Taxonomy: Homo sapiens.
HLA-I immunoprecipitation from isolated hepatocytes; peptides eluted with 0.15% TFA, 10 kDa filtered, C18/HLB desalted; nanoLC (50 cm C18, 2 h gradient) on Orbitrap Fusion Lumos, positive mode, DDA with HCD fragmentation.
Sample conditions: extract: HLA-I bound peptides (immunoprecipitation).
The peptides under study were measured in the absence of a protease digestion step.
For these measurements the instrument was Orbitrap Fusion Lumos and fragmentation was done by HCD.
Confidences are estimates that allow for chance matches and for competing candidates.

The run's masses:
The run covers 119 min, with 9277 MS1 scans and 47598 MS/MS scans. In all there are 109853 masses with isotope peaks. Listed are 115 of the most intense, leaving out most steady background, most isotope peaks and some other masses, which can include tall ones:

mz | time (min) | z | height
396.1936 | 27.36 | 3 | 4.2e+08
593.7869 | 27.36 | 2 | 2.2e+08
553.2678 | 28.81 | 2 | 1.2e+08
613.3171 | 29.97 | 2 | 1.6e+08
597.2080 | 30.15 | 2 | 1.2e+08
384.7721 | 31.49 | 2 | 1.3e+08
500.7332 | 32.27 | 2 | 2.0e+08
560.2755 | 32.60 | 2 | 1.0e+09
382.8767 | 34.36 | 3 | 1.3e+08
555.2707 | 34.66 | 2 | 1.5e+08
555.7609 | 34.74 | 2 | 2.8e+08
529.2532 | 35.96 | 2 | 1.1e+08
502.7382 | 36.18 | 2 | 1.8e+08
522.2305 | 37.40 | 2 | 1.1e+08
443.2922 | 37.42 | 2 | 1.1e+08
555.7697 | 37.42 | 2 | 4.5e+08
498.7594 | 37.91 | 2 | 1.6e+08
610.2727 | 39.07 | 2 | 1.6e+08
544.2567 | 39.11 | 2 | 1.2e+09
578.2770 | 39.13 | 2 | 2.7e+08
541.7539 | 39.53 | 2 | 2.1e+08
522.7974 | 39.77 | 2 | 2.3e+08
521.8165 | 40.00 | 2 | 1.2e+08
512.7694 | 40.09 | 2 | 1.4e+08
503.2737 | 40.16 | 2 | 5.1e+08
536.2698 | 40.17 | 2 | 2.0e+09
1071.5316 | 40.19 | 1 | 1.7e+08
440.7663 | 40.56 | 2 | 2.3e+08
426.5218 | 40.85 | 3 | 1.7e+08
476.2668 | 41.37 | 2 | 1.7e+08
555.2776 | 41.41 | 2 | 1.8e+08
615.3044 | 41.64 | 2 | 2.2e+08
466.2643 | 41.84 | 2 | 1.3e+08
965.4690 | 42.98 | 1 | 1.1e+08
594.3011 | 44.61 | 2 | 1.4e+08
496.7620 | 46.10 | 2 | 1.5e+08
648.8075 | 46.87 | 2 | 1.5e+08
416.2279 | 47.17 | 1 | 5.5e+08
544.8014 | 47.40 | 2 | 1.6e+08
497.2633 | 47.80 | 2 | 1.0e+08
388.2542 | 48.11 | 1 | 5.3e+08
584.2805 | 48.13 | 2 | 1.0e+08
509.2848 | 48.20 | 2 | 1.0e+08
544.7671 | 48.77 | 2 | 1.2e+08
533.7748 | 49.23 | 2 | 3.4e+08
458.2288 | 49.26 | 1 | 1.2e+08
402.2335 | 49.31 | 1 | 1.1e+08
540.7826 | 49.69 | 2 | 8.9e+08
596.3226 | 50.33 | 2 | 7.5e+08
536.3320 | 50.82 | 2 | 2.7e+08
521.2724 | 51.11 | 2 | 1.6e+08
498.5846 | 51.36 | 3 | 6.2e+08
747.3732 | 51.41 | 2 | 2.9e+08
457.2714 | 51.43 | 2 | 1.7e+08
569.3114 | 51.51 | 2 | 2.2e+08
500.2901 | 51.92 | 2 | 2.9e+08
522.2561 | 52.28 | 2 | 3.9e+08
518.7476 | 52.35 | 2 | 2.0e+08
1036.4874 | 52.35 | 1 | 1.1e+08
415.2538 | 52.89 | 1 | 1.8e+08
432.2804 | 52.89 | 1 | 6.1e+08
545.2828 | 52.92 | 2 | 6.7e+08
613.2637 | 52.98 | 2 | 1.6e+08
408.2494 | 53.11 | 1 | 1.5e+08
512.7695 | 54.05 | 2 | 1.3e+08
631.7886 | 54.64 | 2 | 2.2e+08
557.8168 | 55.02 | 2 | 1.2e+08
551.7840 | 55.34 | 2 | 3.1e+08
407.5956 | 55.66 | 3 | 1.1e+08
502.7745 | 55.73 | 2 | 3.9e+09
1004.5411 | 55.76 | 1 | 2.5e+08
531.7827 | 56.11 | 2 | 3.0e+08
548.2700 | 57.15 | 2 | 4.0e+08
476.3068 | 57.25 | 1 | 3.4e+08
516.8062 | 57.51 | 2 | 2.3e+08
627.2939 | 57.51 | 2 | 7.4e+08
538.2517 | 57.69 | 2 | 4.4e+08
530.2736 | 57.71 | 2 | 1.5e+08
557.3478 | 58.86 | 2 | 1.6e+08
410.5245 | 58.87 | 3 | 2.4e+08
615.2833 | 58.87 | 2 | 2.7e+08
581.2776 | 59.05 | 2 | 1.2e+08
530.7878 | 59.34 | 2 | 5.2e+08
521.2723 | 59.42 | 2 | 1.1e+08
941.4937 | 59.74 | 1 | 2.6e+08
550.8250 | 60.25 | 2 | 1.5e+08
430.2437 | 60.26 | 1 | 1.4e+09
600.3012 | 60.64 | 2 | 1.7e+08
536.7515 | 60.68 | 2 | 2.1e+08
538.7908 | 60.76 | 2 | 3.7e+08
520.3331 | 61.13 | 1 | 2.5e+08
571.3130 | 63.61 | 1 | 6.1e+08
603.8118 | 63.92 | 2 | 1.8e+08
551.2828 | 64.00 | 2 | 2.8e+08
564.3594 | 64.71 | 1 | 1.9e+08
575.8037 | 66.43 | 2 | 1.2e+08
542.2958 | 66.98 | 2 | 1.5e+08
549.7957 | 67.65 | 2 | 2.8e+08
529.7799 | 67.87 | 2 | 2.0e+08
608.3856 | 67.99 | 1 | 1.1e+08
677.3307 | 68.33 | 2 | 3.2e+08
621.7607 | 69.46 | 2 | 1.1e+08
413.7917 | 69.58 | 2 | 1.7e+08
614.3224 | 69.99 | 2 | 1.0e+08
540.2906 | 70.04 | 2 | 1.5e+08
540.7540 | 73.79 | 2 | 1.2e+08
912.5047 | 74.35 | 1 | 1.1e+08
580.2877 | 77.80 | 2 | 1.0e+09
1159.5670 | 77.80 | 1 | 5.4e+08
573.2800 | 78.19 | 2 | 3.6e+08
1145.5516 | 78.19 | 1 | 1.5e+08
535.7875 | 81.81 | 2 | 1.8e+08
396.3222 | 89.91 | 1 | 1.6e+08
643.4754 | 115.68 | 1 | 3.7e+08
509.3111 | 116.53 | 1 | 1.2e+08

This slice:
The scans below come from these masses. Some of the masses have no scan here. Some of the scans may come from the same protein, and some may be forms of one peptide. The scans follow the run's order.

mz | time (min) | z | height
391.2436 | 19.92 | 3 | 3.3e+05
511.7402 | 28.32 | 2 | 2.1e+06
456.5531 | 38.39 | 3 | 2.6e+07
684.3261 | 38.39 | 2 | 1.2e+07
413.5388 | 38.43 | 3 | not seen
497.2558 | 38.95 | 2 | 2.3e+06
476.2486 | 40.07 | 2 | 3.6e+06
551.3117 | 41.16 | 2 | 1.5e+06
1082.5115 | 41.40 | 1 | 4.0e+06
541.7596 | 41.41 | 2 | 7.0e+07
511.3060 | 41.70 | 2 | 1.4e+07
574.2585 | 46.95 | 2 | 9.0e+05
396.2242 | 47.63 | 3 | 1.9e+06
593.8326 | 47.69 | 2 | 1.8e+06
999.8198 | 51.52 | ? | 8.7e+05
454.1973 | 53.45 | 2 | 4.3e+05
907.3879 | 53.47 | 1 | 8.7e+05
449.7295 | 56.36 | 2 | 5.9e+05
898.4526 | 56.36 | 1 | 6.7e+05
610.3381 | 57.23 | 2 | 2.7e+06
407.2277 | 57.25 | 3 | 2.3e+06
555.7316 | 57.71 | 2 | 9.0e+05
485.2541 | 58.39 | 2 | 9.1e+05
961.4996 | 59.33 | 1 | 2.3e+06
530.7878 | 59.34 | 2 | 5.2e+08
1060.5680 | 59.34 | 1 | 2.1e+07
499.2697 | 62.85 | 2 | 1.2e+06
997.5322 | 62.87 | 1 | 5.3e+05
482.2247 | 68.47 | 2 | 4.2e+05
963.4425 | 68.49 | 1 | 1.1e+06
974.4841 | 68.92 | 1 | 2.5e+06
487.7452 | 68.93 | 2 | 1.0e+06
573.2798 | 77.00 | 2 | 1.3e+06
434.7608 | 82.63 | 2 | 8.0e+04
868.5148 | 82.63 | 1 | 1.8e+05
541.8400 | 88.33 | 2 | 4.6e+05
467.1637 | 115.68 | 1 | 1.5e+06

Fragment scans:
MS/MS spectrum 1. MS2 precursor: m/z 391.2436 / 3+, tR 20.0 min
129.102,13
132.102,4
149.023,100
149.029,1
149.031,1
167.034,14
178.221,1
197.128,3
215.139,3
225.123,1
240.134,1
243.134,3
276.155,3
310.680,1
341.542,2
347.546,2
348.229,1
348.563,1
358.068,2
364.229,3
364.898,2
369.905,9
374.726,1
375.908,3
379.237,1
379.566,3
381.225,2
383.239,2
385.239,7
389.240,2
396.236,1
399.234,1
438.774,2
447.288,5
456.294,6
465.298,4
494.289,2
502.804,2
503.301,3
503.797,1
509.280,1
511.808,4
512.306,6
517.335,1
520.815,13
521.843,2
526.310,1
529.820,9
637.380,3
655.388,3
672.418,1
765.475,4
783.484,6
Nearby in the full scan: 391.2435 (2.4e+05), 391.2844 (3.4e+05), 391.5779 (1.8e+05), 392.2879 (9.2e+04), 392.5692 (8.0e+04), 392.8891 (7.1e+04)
Identified fragments:
y1	132.102
a2	215.139
b2-H2O	225.123
b2	243.134
y8+++	348.229
y8+++ iso1	348.563
b3-H2O	381.225
b6-H2O++	383.239
precursor-H2O+++	385.239
y3	389.240
b3	399.234
b7-H2O++	447.288
b7++	456.294
y7++	465.298
b4-H2O	509.280
b8-H2O++	511.808
b8-NH3++	512.306
y4	517.335
b8++	520.815
y8++	521.843
b5-H2O	637.380
b5	655.388
b6-H2O	765.475
b6	783.484
Hits:
* ELRQKKKEL, 99%
Source protein: Structural maintenance of chromosomes protein 5 (SMC5, Q8IY18)

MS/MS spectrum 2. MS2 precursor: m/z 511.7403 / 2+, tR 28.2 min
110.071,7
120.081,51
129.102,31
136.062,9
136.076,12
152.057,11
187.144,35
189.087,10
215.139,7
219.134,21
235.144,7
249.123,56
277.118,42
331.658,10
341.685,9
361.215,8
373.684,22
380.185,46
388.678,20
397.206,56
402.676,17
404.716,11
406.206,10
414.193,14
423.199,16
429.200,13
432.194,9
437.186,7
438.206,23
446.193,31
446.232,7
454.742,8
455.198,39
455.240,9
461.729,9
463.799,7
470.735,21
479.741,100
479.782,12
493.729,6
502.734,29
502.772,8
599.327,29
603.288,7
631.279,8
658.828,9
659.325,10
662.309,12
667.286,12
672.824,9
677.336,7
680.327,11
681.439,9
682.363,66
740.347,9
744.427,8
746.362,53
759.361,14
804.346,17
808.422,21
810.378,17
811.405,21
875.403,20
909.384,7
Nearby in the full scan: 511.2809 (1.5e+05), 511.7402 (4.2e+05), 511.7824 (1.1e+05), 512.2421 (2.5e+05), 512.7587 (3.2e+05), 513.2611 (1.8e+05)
Identified fragments:
immonium H	110.071
immonium F	120.081
y2	219.134
a2	249.123
b2	277.118
y6-CH4SO++	341.685
y6++	373.684
b6++	402.676
y7-CH4SO++	406.206
y7-H2O++	429.200
b7-H2O++	437.186
y7++	438.206
b7++	446.193
precursor-CH4SO++	479.741
precursor-H2O++	502.734
y5	599.327
b5-CH4SO	603.288
b5	667.286
y6-CH4SO	682.363
b6-CH4SO	740.347
y6	746.362
b6	804.346
y7-CH4SO	811.405
y7	875.403
Hits:
* FEM(ox)SRHSL, 99%
Source protein: HLA class II histocompatibility antigen gamma chain (CD74, P04233)

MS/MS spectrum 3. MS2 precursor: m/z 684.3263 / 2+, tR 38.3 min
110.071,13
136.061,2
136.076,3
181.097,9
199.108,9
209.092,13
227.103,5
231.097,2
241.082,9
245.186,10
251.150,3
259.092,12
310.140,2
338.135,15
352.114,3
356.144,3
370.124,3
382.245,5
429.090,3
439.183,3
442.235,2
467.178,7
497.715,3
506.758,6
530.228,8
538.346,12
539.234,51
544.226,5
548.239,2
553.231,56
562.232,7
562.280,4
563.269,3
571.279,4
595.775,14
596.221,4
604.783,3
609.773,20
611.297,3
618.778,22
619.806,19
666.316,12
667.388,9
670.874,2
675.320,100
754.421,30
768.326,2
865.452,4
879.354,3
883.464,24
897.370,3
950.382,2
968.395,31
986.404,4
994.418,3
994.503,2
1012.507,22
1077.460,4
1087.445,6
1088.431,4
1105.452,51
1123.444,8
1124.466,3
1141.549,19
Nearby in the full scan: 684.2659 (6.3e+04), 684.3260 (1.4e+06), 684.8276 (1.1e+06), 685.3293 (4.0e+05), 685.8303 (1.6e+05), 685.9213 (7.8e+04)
Identified fragments:
immonium H	110.071
a2	199.108
b2-H2O	209.092
b2	227.103
internal EE-CO	231.097
internal EE-H2O	241.082
y2	245.186
internal HI	251.150
internal EE	259.092
b3-H2O	338.135
b3	356.144
y3	382.245
y7++	442.235
b4-H2O	467.178
y8++	506.758
y4	538.346
b9-H2O++	553.231
b9++	562.232
y9++	571.279
b5-H2O	596.221
b10-H2O++	609.773
y10-NH3++	611.297
b10++	618.778
y10++	619.806
y5	667.388
precursor-H2O++	675.320
y6	754.421
y7-H2O	865.452
y7	883.464
b8-H2O	968.395
b8	986.404
y8-H2O	994.503
y8	1012.507
b9-H2O	1105.452
y9	1141.549
Hits:
* EPEEESERHIL, 99%
Source protein: E3 ubiquitin-protein ligase RNF213 (RNF213, Q63HN8)

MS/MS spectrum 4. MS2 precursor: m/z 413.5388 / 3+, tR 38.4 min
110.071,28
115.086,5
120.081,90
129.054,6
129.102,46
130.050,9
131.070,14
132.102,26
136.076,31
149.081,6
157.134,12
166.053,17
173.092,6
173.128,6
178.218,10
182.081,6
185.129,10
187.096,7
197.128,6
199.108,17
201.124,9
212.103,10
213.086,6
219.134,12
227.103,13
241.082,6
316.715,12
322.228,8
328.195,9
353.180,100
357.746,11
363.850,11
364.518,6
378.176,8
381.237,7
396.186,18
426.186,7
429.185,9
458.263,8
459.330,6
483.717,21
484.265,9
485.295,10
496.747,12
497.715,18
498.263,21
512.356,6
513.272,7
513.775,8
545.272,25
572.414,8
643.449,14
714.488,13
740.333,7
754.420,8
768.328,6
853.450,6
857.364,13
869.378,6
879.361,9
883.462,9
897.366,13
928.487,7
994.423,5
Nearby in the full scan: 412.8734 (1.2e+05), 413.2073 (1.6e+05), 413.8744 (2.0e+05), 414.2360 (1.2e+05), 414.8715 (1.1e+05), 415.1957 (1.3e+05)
Compared with scan 3, this peptide measures about 129.04 Da lighter. Recurring here: that scan's y6 and y7. Moved by the same mass, divided by the ion's charge: scan 3's b3 to 227.103 (b2 here), b8 to 857.364 (b7 here), b9++ to 497.715 (b8++ here).
Identified fragments:
immonium H	110.071
y1	132.102
a2	199.108
b2	227.103
b7++	429.185
b8++	497.715
y6	754.420
b7	857.364
y7	883.462
b8	994.423
Hits:
* PEEESERHIL, 99%
Source protein: E3 ubiquitin-protein ligase RNF213 (RNF213, Q63HN8)

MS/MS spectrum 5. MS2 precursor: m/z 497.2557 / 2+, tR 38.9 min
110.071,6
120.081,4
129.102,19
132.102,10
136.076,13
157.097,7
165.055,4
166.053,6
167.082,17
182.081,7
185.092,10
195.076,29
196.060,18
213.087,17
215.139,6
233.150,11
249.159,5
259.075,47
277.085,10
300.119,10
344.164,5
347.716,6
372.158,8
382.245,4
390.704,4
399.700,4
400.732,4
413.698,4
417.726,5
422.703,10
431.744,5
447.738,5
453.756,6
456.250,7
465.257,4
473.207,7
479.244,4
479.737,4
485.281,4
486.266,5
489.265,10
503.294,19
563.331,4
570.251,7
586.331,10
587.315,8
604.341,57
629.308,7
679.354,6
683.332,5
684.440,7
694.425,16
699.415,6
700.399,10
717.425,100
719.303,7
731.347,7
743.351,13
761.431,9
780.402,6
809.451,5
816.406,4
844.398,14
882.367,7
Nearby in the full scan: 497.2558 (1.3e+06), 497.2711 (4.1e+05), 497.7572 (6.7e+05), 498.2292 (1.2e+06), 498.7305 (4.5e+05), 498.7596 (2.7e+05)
Identified fragments:
y1	132.102
b2-CH4SO	213.087
y2-H2O	215.139
y2	233.150
b2-H2O	259.075
b2	277.085
b3-H2O	372.158
b7-H2O++	422.703
precursor-CH4SO++	465.257
b4-H2O	473.207
y4-H2O	485.281
y4-NH3	486.266
y4	503.294
y5-H2O	586.331
y5-NH3	587.315
y5	604.341
b5-H2O	629.308
y6-H2O	699.415
y6-NH3	700.399
y6	717.425
b6-H2O	743.351
b7-H2O	844.398
Hits:
* EM(ox)LTRNTL, 99%
Source protein: E3 ubiquitin-protein ligase RNF213 (RNF213, Q63HN8)
Probably mixed in: SPDPSKHLL (2+, m/z 497.27): b2 185.092, b3 300.119, y3 382.245, y6 694.425, y7 809.451

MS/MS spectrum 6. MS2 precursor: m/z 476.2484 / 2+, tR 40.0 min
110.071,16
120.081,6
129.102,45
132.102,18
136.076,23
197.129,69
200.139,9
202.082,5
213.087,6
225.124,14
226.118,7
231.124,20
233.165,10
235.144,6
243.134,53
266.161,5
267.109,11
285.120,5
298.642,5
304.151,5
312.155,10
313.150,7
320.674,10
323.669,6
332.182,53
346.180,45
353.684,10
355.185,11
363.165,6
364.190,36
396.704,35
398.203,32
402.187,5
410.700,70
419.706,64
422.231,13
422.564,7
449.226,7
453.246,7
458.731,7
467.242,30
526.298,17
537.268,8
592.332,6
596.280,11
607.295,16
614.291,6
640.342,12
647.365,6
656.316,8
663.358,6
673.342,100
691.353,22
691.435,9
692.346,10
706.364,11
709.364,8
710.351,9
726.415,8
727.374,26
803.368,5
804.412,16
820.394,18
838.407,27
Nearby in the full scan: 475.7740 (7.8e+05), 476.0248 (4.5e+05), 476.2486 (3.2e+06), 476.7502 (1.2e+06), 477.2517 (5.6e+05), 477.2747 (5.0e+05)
Identified fragments:
immonium H	110.071
y1	132.102
a2	197.129
internal SN	202.082
b2	225.124
y2-H2O	243.134
internal KH	266.161
internal HE	267.109
b3	312.155
y5++	320.674
b6++	346.180
y6-H2O++	355.185
y6++	364.190
y3	398.203
b7-NH3++	402.187
b7++	410.700
precursor-H2O++	467.242
y4	526.298
b5-NH3	537.268
y5	640.342
a6	663.358
b6-H2O	673.342
b6	691.353
y6-H2O	709.364
y6-NH3	710.351
y6	727.374
b7-NH3	803.368
b7	820.394
Hits:
* (pyro)-QLSNKHEL, 99%
Source protein: Serine/threonine-protein kinase 10 (STK10, O94804)

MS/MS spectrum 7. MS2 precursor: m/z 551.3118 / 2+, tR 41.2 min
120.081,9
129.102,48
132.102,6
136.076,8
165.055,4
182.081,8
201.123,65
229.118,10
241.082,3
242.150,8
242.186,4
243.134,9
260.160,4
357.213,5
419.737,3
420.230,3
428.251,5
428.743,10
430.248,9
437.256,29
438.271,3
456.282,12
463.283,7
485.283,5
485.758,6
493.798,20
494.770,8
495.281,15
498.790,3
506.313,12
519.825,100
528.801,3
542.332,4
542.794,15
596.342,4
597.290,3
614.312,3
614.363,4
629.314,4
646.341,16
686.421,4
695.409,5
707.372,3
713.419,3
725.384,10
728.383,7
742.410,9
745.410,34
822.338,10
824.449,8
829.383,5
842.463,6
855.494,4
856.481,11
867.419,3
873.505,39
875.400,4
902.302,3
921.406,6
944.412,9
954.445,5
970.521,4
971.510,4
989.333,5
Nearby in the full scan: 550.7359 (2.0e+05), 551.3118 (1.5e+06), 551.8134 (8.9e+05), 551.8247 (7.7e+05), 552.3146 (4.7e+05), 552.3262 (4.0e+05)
Identified fragments:
y1	132.102
a2	201.123
b2	229.118
y2-H2O	242.150
internal IK	242.186
y2-NH3	243.134
y2	260.160
b3	357.213
y7-H2O++	428.251
y7-NH3++	428.743
y7++	437.256
b4-H2O	438.271
b4	456.282
y8-NH3++	485.283
y8++	493.798
precursor-NH3++	542.794
y5-NH3	629.314
y5	646.341
b6-H2O	695.409
b6	713.419
y6-NH3	728.383
y6	745.410
b7-H2O	824.449
b7	842.463
y7-H2O	855.494
y7-NH3	856.481
y7	873.505
b8	970.521
Hits:
* DIKVKEEQL, 99%
Source protein: PHD finger protein 14 (PHF14, O94880)
Probably mixed in: GTDGGRYDVY (2+, m/z 551.74): y1 182.081, b8 822.338, y7 829.383, b9 921.406, y8 944.412

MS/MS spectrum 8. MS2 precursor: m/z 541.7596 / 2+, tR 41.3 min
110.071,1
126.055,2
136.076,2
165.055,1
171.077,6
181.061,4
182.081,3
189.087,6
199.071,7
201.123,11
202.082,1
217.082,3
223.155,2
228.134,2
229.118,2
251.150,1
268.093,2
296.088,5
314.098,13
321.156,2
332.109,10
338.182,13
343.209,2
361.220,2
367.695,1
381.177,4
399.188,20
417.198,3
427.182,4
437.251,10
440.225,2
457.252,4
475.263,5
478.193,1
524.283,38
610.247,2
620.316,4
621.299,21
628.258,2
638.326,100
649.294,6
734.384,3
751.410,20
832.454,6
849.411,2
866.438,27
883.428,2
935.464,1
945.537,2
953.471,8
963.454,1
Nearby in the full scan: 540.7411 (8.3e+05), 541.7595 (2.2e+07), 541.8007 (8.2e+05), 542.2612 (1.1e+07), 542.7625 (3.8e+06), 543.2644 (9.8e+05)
Identified fragments:
immonium Y	136.076
y1	182.081
a2	189.087
b2-H2O	199.071
internal DI-CO	201.123
internal NS	202.082
b2	217.082
internal IN	228.134
internal DI	229.118
b3-H2O	314.098
y2-NH3	321.156
b3	332.109
y2	338.182
internal SVR	343.209
y6-NH3++	367.695
b4-H2O	427.182
y3	437.251
internal NSVR	457.252
y4	524.283
y5-H2O	620.316
y5-NH3	621.299
b6-H2O	628.258
y5	638.326
y6-NH3	734.384
y6	751.410
y7-NH3	849.411
y7	866.438
b8-H2O	883.428
y8-H2O	935.464
y8	953.471
Hits:
* ESDINSVRY, 99%
Source protein: Guanine nucleotide-binding protein subunit beta-5 (GNB5, O14775)

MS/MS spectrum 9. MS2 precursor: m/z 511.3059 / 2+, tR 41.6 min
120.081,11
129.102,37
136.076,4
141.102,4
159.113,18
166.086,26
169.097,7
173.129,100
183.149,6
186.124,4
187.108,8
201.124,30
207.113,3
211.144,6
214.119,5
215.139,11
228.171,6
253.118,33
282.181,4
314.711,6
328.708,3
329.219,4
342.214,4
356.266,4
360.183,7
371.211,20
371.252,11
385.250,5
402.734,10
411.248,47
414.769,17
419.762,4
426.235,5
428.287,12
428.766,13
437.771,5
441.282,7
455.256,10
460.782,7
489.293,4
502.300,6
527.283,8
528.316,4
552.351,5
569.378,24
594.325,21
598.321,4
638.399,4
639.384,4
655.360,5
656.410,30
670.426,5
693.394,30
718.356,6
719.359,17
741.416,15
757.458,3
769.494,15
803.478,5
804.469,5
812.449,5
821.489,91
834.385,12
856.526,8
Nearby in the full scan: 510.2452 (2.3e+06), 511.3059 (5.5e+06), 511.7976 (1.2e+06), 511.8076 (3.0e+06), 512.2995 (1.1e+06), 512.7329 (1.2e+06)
Identified fragments:
immonium F	120.081
internal VS-CO	159.113
y1	166.086
internal VS-H2O	169.097
a2	173.129
internal NV-CO	186.124
internal VS	187.108
b2	201.124
internal NV	214.119
internal VK	228.171
y2	253.118
b3	329.219
internal VKN	342.214
internal KVK	356.266
b7++	385.250
y7-NH3++	402.734
y7++	411.248
b8-H2O++	419.762
b4	428.287
b8++	428.766
internal VKNV	441.282
y8++	460.782
precursor-H2O++	502.300
y5	594.325
b6	670.426
y6	693.394
b7	769.494
y7-H2O	803.478
y7-NH3	804.469
y7	821.489
b8	856.526
Hits:
* TVKVKNVSF, 99%
Source protein: Protein phosphatase 1 regulatory subunit 3C (PPP1R3C, Q9UQK1)

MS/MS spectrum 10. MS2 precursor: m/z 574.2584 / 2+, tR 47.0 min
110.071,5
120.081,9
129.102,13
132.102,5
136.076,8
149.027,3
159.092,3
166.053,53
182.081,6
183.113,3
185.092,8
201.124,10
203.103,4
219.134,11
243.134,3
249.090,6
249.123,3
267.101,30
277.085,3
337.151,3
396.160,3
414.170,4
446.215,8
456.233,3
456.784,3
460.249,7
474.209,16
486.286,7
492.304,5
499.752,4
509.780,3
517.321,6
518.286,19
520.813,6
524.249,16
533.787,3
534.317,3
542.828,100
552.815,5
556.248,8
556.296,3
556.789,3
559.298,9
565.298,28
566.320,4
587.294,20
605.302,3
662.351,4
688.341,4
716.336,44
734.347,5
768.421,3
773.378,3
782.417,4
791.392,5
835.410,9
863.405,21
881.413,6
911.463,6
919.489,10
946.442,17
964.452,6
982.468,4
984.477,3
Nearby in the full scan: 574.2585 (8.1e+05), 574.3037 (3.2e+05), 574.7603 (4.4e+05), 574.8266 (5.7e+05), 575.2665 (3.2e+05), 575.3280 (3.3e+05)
Identified fragments:
immonium H	110.071
immonium F	120.081
y1	166.053
y2-CH4SO	203.103
y2-H2O	249.090
y2	267.101
b3-H2O	337.151
y3-H2O	396.160
y3	414.170
b4-H2O	474.209
b5-H2O	587.294
b5	605.302
b6-H2O	716.336
b6	734.347
b7-H2O	863.405
b7	881.413
b8-H2O	964.452
b8	982.468
Hits:
* EPQHLEFTM(ox), 99%
Source protein: WD repeat-containing protein 47 (WDR47, O94967)

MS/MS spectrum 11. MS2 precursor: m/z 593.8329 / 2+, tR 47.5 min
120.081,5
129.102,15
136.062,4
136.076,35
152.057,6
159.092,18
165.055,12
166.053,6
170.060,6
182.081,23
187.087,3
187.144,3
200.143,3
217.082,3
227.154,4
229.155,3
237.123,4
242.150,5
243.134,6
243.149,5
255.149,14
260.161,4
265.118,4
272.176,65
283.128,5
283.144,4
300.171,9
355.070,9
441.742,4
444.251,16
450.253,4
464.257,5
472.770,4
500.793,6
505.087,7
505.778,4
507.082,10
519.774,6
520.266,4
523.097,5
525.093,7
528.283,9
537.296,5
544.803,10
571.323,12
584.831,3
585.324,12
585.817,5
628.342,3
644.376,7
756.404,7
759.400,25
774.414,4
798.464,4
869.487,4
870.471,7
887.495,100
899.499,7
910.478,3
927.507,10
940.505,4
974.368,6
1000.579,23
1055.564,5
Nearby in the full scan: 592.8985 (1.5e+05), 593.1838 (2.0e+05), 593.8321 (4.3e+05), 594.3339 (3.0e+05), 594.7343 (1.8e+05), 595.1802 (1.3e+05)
Identified fragments:
immonium W	159.092
y2-H2O	242.150
y2-NH3	243.134
y2	260.161
a2	272.176
b2	300.171
y7++	444.251
b7++	464.257
y8++	500.793
b8-NH3++	519.774
b8++	528.283
precursor-H2O++	584.831
precursor-NH3++	585.324
y5	644.376
y6	759.400
b6	798.464
y7-H2O	869.487
y7-NH3	870.471
y7	887.495
b7-NH3	910.478
b7	927.507
y8	1000.579
b8	1055.564
Hits:
* WIKDRVEQI, 99%
Source protein: E3 ubiquitin-protein ligase RNF213 (RNF213, Q63HN8)

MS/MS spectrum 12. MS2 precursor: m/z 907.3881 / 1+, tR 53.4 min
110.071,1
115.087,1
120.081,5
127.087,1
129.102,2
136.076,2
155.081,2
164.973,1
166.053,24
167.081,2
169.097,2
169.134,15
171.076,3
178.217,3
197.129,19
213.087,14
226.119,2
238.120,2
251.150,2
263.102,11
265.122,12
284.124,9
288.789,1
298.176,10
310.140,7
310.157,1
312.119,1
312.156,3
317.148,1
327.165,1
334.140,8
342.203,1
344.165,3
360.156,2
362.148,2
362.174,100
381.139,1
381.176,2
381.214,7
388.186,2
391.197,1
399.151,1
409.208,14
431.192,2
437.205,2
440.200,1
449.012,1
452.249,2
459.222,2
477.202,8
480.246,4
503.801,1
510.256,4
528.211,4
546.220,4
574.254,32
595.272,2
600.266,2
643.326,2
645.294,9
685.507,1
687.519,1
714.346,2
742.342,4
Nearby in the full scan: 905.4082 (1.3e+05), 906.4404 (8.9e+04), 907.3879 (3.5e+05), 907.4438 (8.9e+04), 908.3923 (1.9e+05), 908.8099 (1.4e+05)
Identified fragments:
immonium F	120.081
y1	166.053
internal AP	169.097
internal PV-CO	169.134
internal PV	197.129
internal PD	213.087
b2	263.102
y2	265.122
internal DAP	284.124
y3-CH4SO	298.176
internal PDP	310.140
internal DPV	312.156
b3	334.140
y3-H2O	344.165
y3	362.174
internal APDP	381.176
internal DAPD	399.151
internal PDPV	409.208
b4	431.192
y4	477.202
y5-CH4SO	510.256
b5-H2O	528.211
b5	546.220
y5	574.254
y6	645.294
a7	714.346
b7	742.342
Hits:
* FDAPDPVM(ox), 99%
Source protein: Structural maintenance of chromosomes protein 5 (SMC5, Q8IY18)

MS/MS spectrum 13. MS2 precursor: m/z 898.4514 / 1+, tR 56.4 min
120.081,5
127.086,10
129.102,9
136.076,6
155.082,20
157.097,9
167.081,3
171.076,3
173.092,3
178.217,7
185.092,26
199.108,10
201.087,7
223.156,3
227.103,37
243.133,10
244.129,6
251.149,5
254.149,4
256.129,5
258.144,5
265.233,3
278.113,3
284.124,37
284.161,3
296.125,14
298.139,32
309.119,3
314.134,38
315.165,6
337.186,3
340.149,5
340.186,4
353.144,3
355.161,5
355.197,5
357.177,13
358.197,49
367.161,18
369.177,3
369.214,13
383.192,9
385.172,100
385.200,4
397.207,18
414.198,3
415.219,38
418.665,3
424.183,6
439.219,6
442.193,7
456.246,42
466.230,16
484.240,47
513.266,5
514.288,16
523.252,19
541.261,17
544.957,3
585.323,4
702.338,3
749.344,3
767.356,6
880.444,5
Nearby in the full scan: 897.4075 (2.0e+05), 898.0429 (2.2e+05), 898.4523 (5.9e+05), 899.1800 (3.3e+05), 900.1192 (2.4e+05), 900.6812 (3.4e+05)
Identified fragments:
internal GP-CO	127.086
internal GP	155.082
a2	157.097
internal EA-CO	173.092
b2	185.092
internal PE-CO	199.108
internal EA	201.087
internal PE	227.103
y2-H2O	243.133
internal VGP	254.149
internal GPE	284.124
internal PEA	298.139
b3	314.134
y3-H2O	340.186
a4	357.177
y3	358.197
b4-H2O	367.161
internal VGPE	383.192
b4	385.172
y4-H2O	397.207
y4	415.219
a5	456.246
b5-H2O	466.230
b5	484.240
a6	513.266
y5	514.288
b6-H2O	523.252
b6	541.261
y6	585.323
b8-H2O	749.344
b8	767.356
precursor-H2O	880.444
Hits:
* SPEAVGPEL, 99%
Source protein: PWWP domain-containing protein 2A (PWWP2A, Q96N64)

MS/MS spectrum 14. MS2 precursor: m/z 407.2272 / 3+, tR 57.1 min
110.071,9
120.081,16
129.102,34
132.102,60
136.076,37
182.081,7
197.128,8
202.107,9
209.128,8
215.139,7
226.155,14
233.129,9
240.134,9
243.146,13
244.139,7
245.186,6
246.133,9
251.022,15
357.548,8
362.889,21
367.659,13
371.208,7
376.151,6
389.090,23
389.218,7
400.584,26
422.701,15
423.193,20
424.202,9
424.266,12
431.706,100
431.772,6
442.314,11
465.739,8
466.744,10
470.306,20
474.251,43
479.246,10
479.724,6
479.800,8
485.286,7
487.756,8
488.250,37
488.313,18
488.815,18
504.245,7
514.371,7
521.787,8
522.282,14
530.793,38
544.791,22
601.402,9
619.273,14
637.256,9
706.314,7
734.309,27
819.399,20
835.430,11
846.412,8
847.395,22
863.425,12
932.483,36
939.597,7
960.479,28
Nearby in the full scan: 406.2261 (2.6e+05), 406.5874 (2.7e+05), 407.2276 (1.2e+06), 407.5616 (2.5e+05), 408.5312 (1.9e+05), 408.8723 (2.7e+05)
Identified fragments:
y1	132.102
immonium Y	136.076
b2-NH3	209.128
b2	226.155
y2	245.186
b3-H2O	371.208
internal PYD	376.151
b3	389.218
b7-H2O++	422.701
b7-NH3++	423.193
b7++	431.706
internal SRLL	470.306
b8-H2O++	479.246
b8++	488.250
b4	504.245
y4	514.371
b9++	544.791
y5	601.402
b5	619.273
internal PYDDSR	734.309
Hits:
* KPYDDSRLLL, 99%
Source protein: E3 ubiquitin-protein ligase RNF213 (RNF213, Q63HN8)

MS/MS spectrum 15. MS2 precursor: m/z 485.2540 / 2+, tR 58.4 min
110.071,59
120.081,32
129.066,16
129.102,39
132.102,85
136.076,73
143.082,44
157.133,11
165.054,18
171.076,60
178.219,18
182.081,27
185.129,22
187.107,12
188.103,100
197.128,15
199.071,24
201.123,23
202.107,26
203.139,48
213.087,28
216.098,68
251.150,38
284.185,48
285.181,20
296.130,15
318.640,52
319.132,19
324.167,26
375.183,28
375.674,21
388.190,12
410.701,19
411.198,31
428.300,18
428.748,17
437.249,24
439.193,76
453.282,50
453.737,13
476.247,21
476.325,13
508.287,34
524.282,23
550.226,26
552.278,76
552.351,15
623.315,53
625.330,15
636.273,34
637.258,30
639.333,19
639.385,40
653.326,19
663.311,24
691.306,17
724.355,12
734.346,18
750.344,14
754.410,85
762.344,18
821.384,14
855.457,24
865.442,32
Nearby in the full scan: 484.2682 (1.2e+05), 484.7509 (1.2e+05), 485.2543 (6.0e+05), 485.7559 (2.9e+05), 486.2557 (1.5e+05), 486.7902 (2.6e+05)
Identified fragments:
immonium H	110.071
y1	132.102
y2-H2O	185.129
internal SV	187.107
a2	188.103
b2-NH3	199.071
y2	203.139
b2	216.098
internal HL	251.150
b6-H2O++	318.640
b6-NH3++	319.132
internal SVH	324.167
b7-H2O++	375.183
b7-NH3++	375.674
b8-H2O++	410.701
internal SVHL	437.249
internal DSVH	439.193
y4	453.282
precursor-H2O++	476.247
y5	552.351
b6-H2O	636.273
b6-NH3	637.258
y6	639.385
b7-NH3	750.344
y7	754.410
b8-NH3	821.384
y8	855.457
Hits:
* NTDSVHLAL, 99%
Source protein: RNA-binding protein 34 (RBM34, P42696)

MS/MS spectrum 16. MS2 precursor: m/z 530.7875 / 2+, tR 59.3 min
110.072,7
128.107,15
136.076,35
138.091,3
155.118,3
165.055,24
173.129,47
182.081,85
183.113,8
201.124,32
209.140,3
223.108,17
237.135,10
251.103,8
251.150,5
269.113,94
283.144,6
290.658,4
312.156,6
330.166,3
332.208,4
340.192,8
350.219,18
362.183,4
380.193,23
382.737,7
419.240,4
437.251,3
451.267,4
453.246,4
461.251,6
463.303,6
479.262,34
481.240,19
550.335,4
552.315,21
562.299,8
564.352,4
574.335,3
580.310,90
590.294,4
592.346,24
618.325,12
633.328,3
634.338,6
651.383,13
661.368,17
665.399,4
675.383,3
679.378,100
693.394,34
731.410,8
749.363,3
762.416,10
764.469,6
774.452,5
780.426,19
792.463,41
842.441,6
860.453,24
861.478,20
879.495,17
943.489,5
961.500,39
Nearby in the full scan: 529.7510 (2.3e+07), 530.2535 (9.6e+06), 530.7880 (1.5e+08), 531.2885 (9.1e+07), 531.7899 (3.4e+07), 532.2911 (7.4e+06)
Identified fragments:
immonium H	110.072
immonium Y	136.076
a2	173.129
y1	182.081
b2-H2O	183.113
b2	201.124
internal HV-CO	209.140
internal HV	237.135
y2-H2O	251.103
internal LH	251.150
y2	269.113
b5++	290.658
b3-H2O	312.156
b3	330.166
b6++	340.192
internal LHV	350.219
internal ELH-H2O	362.183
internal ELH	380.193
internal HVIS	437.251
internal LHVI	463.303
internal ELHV	479.262
internal TELH	481.240
a5	552.315
b5-H2O	562.299
b5	580.310
y5	618.325
a6	651.383
b6-H2O	661.368
b6	679.378
y6	731.410
a7	764.469
b7-H2O	774.452
b7	792.463
y7-H2O	842.441
y7	860.453
b8-H2O	861.478
b8	879.495
y8-H2O	943.489
y8	961.500
Hits:
* VTELHVISY, 99%
Source protein: E3 ubiquitin-protein ligase RNF213 (RNF213, Q63HN8)

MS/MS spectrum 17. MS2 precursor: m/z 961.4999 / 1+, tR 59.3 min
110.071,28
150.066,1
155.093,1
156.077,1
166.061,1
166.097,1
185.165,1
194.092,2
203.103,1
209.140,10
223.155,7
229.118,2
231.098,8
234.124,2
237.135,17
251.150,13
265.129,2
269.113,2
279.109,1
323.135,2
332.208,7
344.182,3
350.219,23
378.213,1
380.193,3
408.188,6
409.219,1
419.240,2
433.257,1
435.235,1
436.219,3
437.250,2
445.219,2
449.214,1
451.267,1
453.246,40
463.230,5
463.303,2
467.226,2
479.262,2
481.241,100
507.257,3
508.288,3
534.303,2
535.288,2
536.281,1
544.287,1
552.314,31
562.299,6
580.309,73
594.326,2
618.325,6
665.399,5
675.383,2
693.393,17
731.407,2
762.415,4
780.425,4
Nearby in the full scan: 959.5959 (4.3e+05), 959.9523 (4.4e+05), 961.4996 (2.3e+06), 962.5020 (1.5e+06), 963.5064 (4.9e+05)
Relative to scan 16, this peptide measures about 99.07 Da lighter. Recurring here: that scan's y2, y5 and y6. Shifted by that mass: that scan's b3 to 231.098 (b2 here), b5 to 481.241 (b4 here), b6 to 580.309 (b5 here), b7 to 693.393 (b6 here), b8 to 780.425 (b7 here).
Identified fragments:
immonium H	110.071
a2	203.103
internal HV-CO	209.140
internal LH-CO	223.155
b2	231.098
internal HV	237.135
internal LH	251.150
y2	269.113
b3	344.182
internal LHV	350.219
internal ELH	380.193
internal HVIS	437.250
a4	453.246
b4-H2O	463.230
internal LHVI	463.303
internal ELHV	479.262
b4	481.241
a5	552.314
b5-H2O	562.299
b5	580.309
y5	618.325
a6	665.399
b6-H2O	675.383
b6	693.393
y6	731.407
b7-H2O	762.415
b7	780.425
Hits:
* TELHVISY, 99%
Source protein: E3 ubiquitin-protein ligase RNF213 (RNF213, Q63HN8)

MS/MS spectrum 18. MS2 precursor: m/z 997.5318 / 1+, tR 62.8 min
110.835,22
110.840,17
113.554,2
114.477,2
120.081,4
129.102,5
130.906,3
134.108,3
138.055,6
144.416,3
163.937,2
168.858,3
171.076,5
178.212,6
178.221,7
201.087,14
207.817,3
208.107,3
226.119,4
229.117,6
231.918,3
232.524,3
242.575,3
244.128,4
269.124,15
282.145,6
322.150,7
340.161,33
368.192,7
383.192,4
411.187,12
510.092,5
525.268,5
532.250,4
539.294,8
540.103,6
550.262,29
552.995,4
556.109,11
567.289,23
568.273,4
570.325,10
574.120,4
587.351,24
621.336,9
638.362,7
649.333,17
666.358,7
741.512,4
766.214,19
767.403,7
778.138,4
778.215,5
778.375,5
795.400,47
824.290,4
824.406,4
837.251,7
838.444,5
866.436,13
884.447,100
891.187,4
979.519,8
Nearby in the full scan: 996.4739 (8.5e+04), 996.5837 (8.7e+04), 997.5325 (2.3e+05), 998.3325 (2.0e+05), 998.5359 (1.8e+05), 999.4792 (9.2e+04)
Identified fragments:
b3	282.145
a4	383.192
b4	411.187
a5	539.294
b5-NH3	550.262
b5	567.289
y5-NH3	570.325
y5	587.351
a6	638.362
b6-NH3	649.333
b6	666.358
a7	767.403
b7-NH3	778.375
b7	795.400
a8	838.444
b8	866.436
precursor-H2O	979.519
Hits:
* (pyro)-QVAERVEAL, 99%
Source protein: Guanine nucleotide-binding protein subunit beta-5 (GNB5, O14775)

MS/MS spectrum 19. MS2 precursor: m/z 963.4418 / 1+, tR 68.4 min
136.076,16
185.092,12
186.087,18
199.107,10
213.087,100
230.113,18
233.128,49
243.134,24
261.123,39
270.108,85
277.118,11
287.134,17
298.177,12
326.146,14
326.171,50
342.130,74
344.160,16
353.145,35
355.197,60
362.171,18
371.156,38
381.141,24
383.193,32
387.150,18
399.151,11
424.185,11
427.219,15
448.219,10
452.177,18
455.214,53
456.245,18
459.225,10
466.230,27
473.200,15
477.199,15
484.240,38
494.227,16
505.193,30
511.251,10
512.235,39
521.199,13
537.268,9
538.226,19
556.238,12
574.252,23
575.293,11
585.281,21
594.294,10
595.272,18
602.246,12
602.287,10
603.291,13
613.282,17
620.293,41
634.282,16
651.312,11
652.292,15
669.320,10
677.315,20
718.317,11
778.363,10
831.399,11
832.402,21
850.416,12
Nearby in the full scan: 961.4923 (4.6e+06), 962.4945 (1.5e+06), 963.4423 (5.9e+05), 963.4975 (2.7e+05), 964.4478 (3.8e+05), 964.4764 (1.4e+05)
Identified fragments:
b2	186.087
y2-H2O	277.118
b3	287.134
b4-H2O	326.146
b4	344.160
b5-NH3	424.185
b6-H2O	538.226
b6	556.238
y5-H2O	602.287
y5	620.293
b7-H2O	651.312
b7-NH3	652.292
b7	669.320
y6	677.315
y7	778.363
Hits:
* NATGPDLEF, 99%
Source protein: WD repeat-containing protein 47 (WDR47, O94967)

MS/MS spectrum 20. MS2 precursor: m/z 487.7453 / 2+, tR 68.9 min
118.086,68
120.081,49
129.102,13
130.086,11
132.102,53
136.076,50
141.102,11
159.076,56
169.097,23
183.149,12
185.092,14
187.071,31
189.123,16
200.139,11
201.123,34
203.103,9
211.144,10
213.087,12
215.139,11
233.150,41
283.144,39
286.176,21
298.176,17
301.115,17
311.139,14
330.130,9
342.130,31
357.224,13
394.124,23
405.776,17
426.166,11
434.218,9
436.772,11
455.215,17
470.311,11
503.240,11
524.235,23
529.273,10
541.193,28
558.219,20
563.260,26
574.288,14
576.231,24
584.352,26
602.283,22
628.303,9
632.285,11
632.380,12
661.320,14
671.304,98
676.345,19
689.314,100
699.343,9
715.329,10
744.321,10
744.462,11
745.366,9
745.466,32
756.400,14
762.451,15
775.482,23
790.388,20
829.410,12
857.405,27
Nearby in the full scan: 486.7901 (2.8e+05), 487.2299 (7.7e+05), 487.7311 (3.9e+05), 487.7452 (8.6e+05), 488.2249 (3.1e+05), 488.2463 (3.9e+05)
Identified fragments:
y1	118.086
immonium F	120.081
a2	183.149
y2	189.123
b2	211.144
y3	286.176
a3	298.176
internal PDE	342.130
b4	455.215
a5	574.288
internal PDEFS	576.231
b5	602.283
a6	661.320
b6-H2O	671.304
b6	689.314
a8	829.410
b8	857.405
Hits:
* LPDEFSPAV, 95%
Source protein: E3 ubiquitin-protein ligase RNF213 (RNF213, Q63HN8)

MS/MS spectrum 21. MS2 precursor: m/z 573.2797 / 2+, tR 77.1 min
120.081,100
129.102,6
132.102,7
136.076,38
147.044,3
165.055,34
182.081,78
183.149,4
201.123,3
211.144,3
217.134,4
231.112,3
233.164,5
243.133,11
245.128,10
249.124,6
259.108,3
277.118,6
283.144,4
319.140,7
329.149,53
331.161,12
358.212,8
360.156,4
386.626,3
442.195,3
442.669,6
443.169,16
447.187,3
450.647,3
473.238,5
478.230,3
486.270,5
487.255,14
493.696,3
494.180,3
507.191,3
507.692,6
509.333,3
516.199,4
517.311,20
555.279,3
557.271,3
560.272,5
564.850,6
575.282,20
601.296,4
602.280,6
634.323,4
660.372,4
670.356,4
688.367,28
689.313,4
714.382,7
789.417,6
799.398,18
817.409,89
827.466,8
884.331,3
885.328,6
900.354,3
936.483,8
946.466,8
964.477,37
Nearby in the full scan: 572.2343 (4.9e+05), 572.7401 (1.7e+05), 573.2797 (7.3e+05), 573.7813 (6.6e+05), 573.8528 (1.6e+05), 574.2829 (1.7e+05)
Identified fragments:
immonium F	120.081
immonium Y	136.076
y1	182.081
internal PF-CO	217.134
internal LE	243.133
internal PF	245.128
internal EF-CO	249.124
internal EF-H2O	259.108
internal EF	277.118
y2	329.149
b3	331.161
internal PFL	358.212
internal DPF	360.156
internal SDPF	447.187
internal DPFL	473.238
internal PFLE	487.255
b5-H2O	557.271
b5	575.282
internal PFLEF	634.323
a6	660.372
b6-H2O	670.356
b6	688.367
a7	789.417
b7-H2O	799.398
b7	817.409
a8	936.483
b8-H2O	946.466
b8	964.477
Hits:
* KSDPFLEFY, 99%
Source protein: Copine-2 (CPNE2, Q96FN4)

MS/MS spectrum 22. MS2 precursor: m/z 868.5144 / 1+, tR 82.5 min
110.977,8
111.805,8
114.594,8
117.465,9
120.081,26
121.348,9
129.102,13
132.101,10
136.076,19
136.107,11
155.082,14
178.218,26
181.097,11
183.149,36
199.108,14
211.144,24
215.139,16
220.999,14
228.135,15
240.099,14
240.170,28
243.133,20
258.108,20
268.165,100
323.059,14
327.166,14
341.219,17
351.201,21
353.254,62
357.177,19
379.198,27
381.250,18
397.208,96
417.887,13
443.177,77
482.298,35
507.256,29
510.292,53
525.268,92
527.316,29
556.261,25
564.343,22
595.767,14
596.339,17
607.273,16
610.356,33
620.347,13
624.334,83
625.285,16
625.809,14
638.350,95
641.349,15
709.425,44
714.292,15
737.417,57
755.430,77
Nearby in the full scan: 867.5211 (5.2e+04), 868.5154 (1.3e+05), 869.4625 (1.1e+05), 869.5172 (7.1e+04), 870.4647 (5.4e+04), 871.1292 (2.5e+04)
Identified fragments:
y1	132.101
a2	183.149
b2	211.144
a3	240.170
b3	268.165
y3-H2O	341.219
a4	353.254
internal EQV	357.177
b4	381.250
internal PGLE	397.208
a5	482.298
b5	510.292
internal PGLEQ	525.268
a6	610.356
b6-H2O	620.347
internal PGLEQV	624.334
b6	638.350
y6-NH3	641.349
a7	709.425
b7	737.417
y7	755.430
Hits:
* LPGLEQVL, 90%
Source protein: E3 ubiquitin-protein ligase RNF213 (RNF213, Q63HN8)

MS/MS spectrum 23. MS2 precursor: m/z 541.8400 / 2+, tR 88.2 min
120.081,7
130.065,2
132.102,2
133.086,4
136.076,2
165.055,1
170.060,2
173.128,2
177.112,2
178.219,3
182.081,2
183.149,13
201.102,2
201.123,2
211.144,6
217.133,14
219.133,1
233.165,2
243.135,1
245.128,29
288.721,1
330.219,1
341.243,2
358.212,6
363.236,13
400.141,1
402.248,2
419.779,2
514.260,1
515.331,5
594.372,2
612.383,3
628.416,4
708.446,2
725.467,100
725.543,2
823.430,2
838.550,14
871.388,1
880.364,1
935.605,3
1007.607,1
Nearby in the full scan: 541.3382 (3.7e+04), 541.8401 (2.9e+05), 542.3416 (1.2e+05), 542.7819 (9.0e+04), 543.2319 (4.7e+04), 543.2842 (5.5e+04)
Identified fragments:
immonium F	120.081
y1	132.102
internal PI-CO	183.149
internal PI	211.144
a2	217.133
b2	245.128
a3	330.219
b3	358.212
y6++	363.236
y3	402.248
y7++	419.779
y4	515.331
internal PLINR	594.372
y5	628.416
y6-NH3	708.446
y6	725.467
y7	838.550
y8	935.605
Hits:
* FPIPLINRL, 99%
Source protein: E3 ubiquitin-protein ligase RNF213 (RNF213, Q63HN8)

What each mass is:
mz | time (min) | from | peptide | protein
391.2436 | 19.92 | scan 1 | ELRQKKKEL | SMC5
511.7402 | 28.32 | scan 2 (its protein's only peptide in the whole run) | FEM(ox)SRHSL | CD74 (rests on one peptide)
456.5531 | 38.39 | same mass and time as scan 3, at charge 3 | EPEEESERHIL | RNF213
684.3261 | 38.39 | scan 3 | EPEEESERHIL | RNF213
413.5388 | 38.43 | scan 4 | PEEESERHIL | RNF213
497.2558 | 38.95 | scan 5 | EM(ox)LTRNTL | RNF213
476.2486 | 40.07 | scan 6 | (pyro)-QLSNKHEL | STK10
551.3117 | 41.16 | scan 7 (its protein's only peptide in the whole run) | DIKVKEEQL | PHF14 (rests on one peptide)
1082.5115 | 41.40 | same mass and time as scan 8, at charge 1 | ESDINSVRY | GNB5
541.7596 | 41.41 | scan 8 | ESDINSVRY | GNB5
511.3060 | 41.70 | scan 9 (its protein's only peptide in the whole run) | TVKVKNVSF | PPP1R3C (rests on one peptide)
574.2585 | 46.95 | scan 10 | EPQHLEFTM(ox) | WDR47
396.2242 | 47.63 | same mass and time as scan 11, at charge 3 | WIKDRVEQI | RNF213
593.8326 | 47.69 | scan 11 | WIKDRVEQI | RNF213
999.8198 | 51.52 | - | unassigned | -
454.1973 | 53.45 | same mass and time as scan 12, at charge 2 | FDAPDPVM(ox) | SMC5
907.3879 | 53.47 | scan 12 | FDAPDPVM(ox) | SMC5
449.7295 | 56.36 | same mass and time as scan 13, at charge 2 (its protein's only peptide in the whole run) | SPEAVGPEL | PWWP2A (rests on one peptide)
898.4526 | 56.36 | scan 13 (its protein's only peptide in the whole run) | SPEAVGPEL | PWWP2A (rests on one peptide)
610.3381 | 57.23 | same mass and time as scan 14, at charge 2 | KPYDDSRLLL | RNF213
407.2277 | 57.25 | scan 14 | KPYDDSRLLL | RNF213
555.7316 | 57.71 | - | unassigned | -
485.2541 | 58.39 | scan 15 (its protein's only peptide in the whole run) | NTDSVHLAL | RBM34 (rests on one peptide)
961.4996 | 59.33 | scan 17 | TELHVISY | RNF213
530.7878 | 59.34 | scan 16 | VTELHVISY | RNF213
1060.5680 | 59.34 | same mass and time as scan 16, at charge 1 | VTELHVISY | RNF213
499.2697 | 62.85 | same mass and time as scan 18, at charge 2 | (pyro)-QVAERVEAL | GNB5
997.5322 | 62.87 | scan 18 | (pyro)-QVAERVEAL | GNB5
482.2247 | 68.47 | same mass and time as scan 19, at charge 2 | NATGPDLEF | WDR47
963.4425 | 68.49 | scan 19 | NATGPDLEF | WDR47
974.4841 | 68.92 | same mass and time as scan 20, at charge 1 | LPDEFSPAV | RNF213
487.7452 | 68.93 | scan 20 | LPDEFSPAV | RNF213
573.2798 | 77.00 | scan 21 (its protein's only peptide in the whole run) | KSDPFLEFY | CPNE2 (rests on one peptide)
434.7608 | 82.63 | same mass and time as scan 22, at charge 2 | LPGLEQVL | RNF213
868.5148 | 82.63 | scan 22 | LPGLEQVL | RNF213
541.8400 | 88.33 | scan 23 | FPIPLINRL | RNF213
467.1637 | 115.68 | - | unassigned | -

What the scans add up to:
- Scans 1 and 12: 2 peptides of Structural maintenance of chromosomes protein 5 (SMC5, Q8IY18). These scans cover residues 570-577 and 689-697 of its 1101 residues.
- Scans 3, 4, 5, 11, 14, 16, 17, 20, 22 and 23: 10 peptides of E3 ubiquitin-protein ligase RNF213 (RNF213, Q63HN8). These scans cover residues 799-806, 1259-1269, 1335-1343, 2713-2722, 3161-3169, 3868-3875, 4039-4047 and 4915-4923 of its 5207 residues.
- Scans 8 and 18: 2 peptides of Guanine nucleotide-binding protein subunit beta-5 (GNB5, O14775). These scans cover residues 82-90 and 281-289 of its 395 residues.
- Scans 10 and 19: 2 peptides of WD repeat-containing protein 47 (WDR47, O94967). These scans cover residues 106-114 and 696-704 of its 919 residues.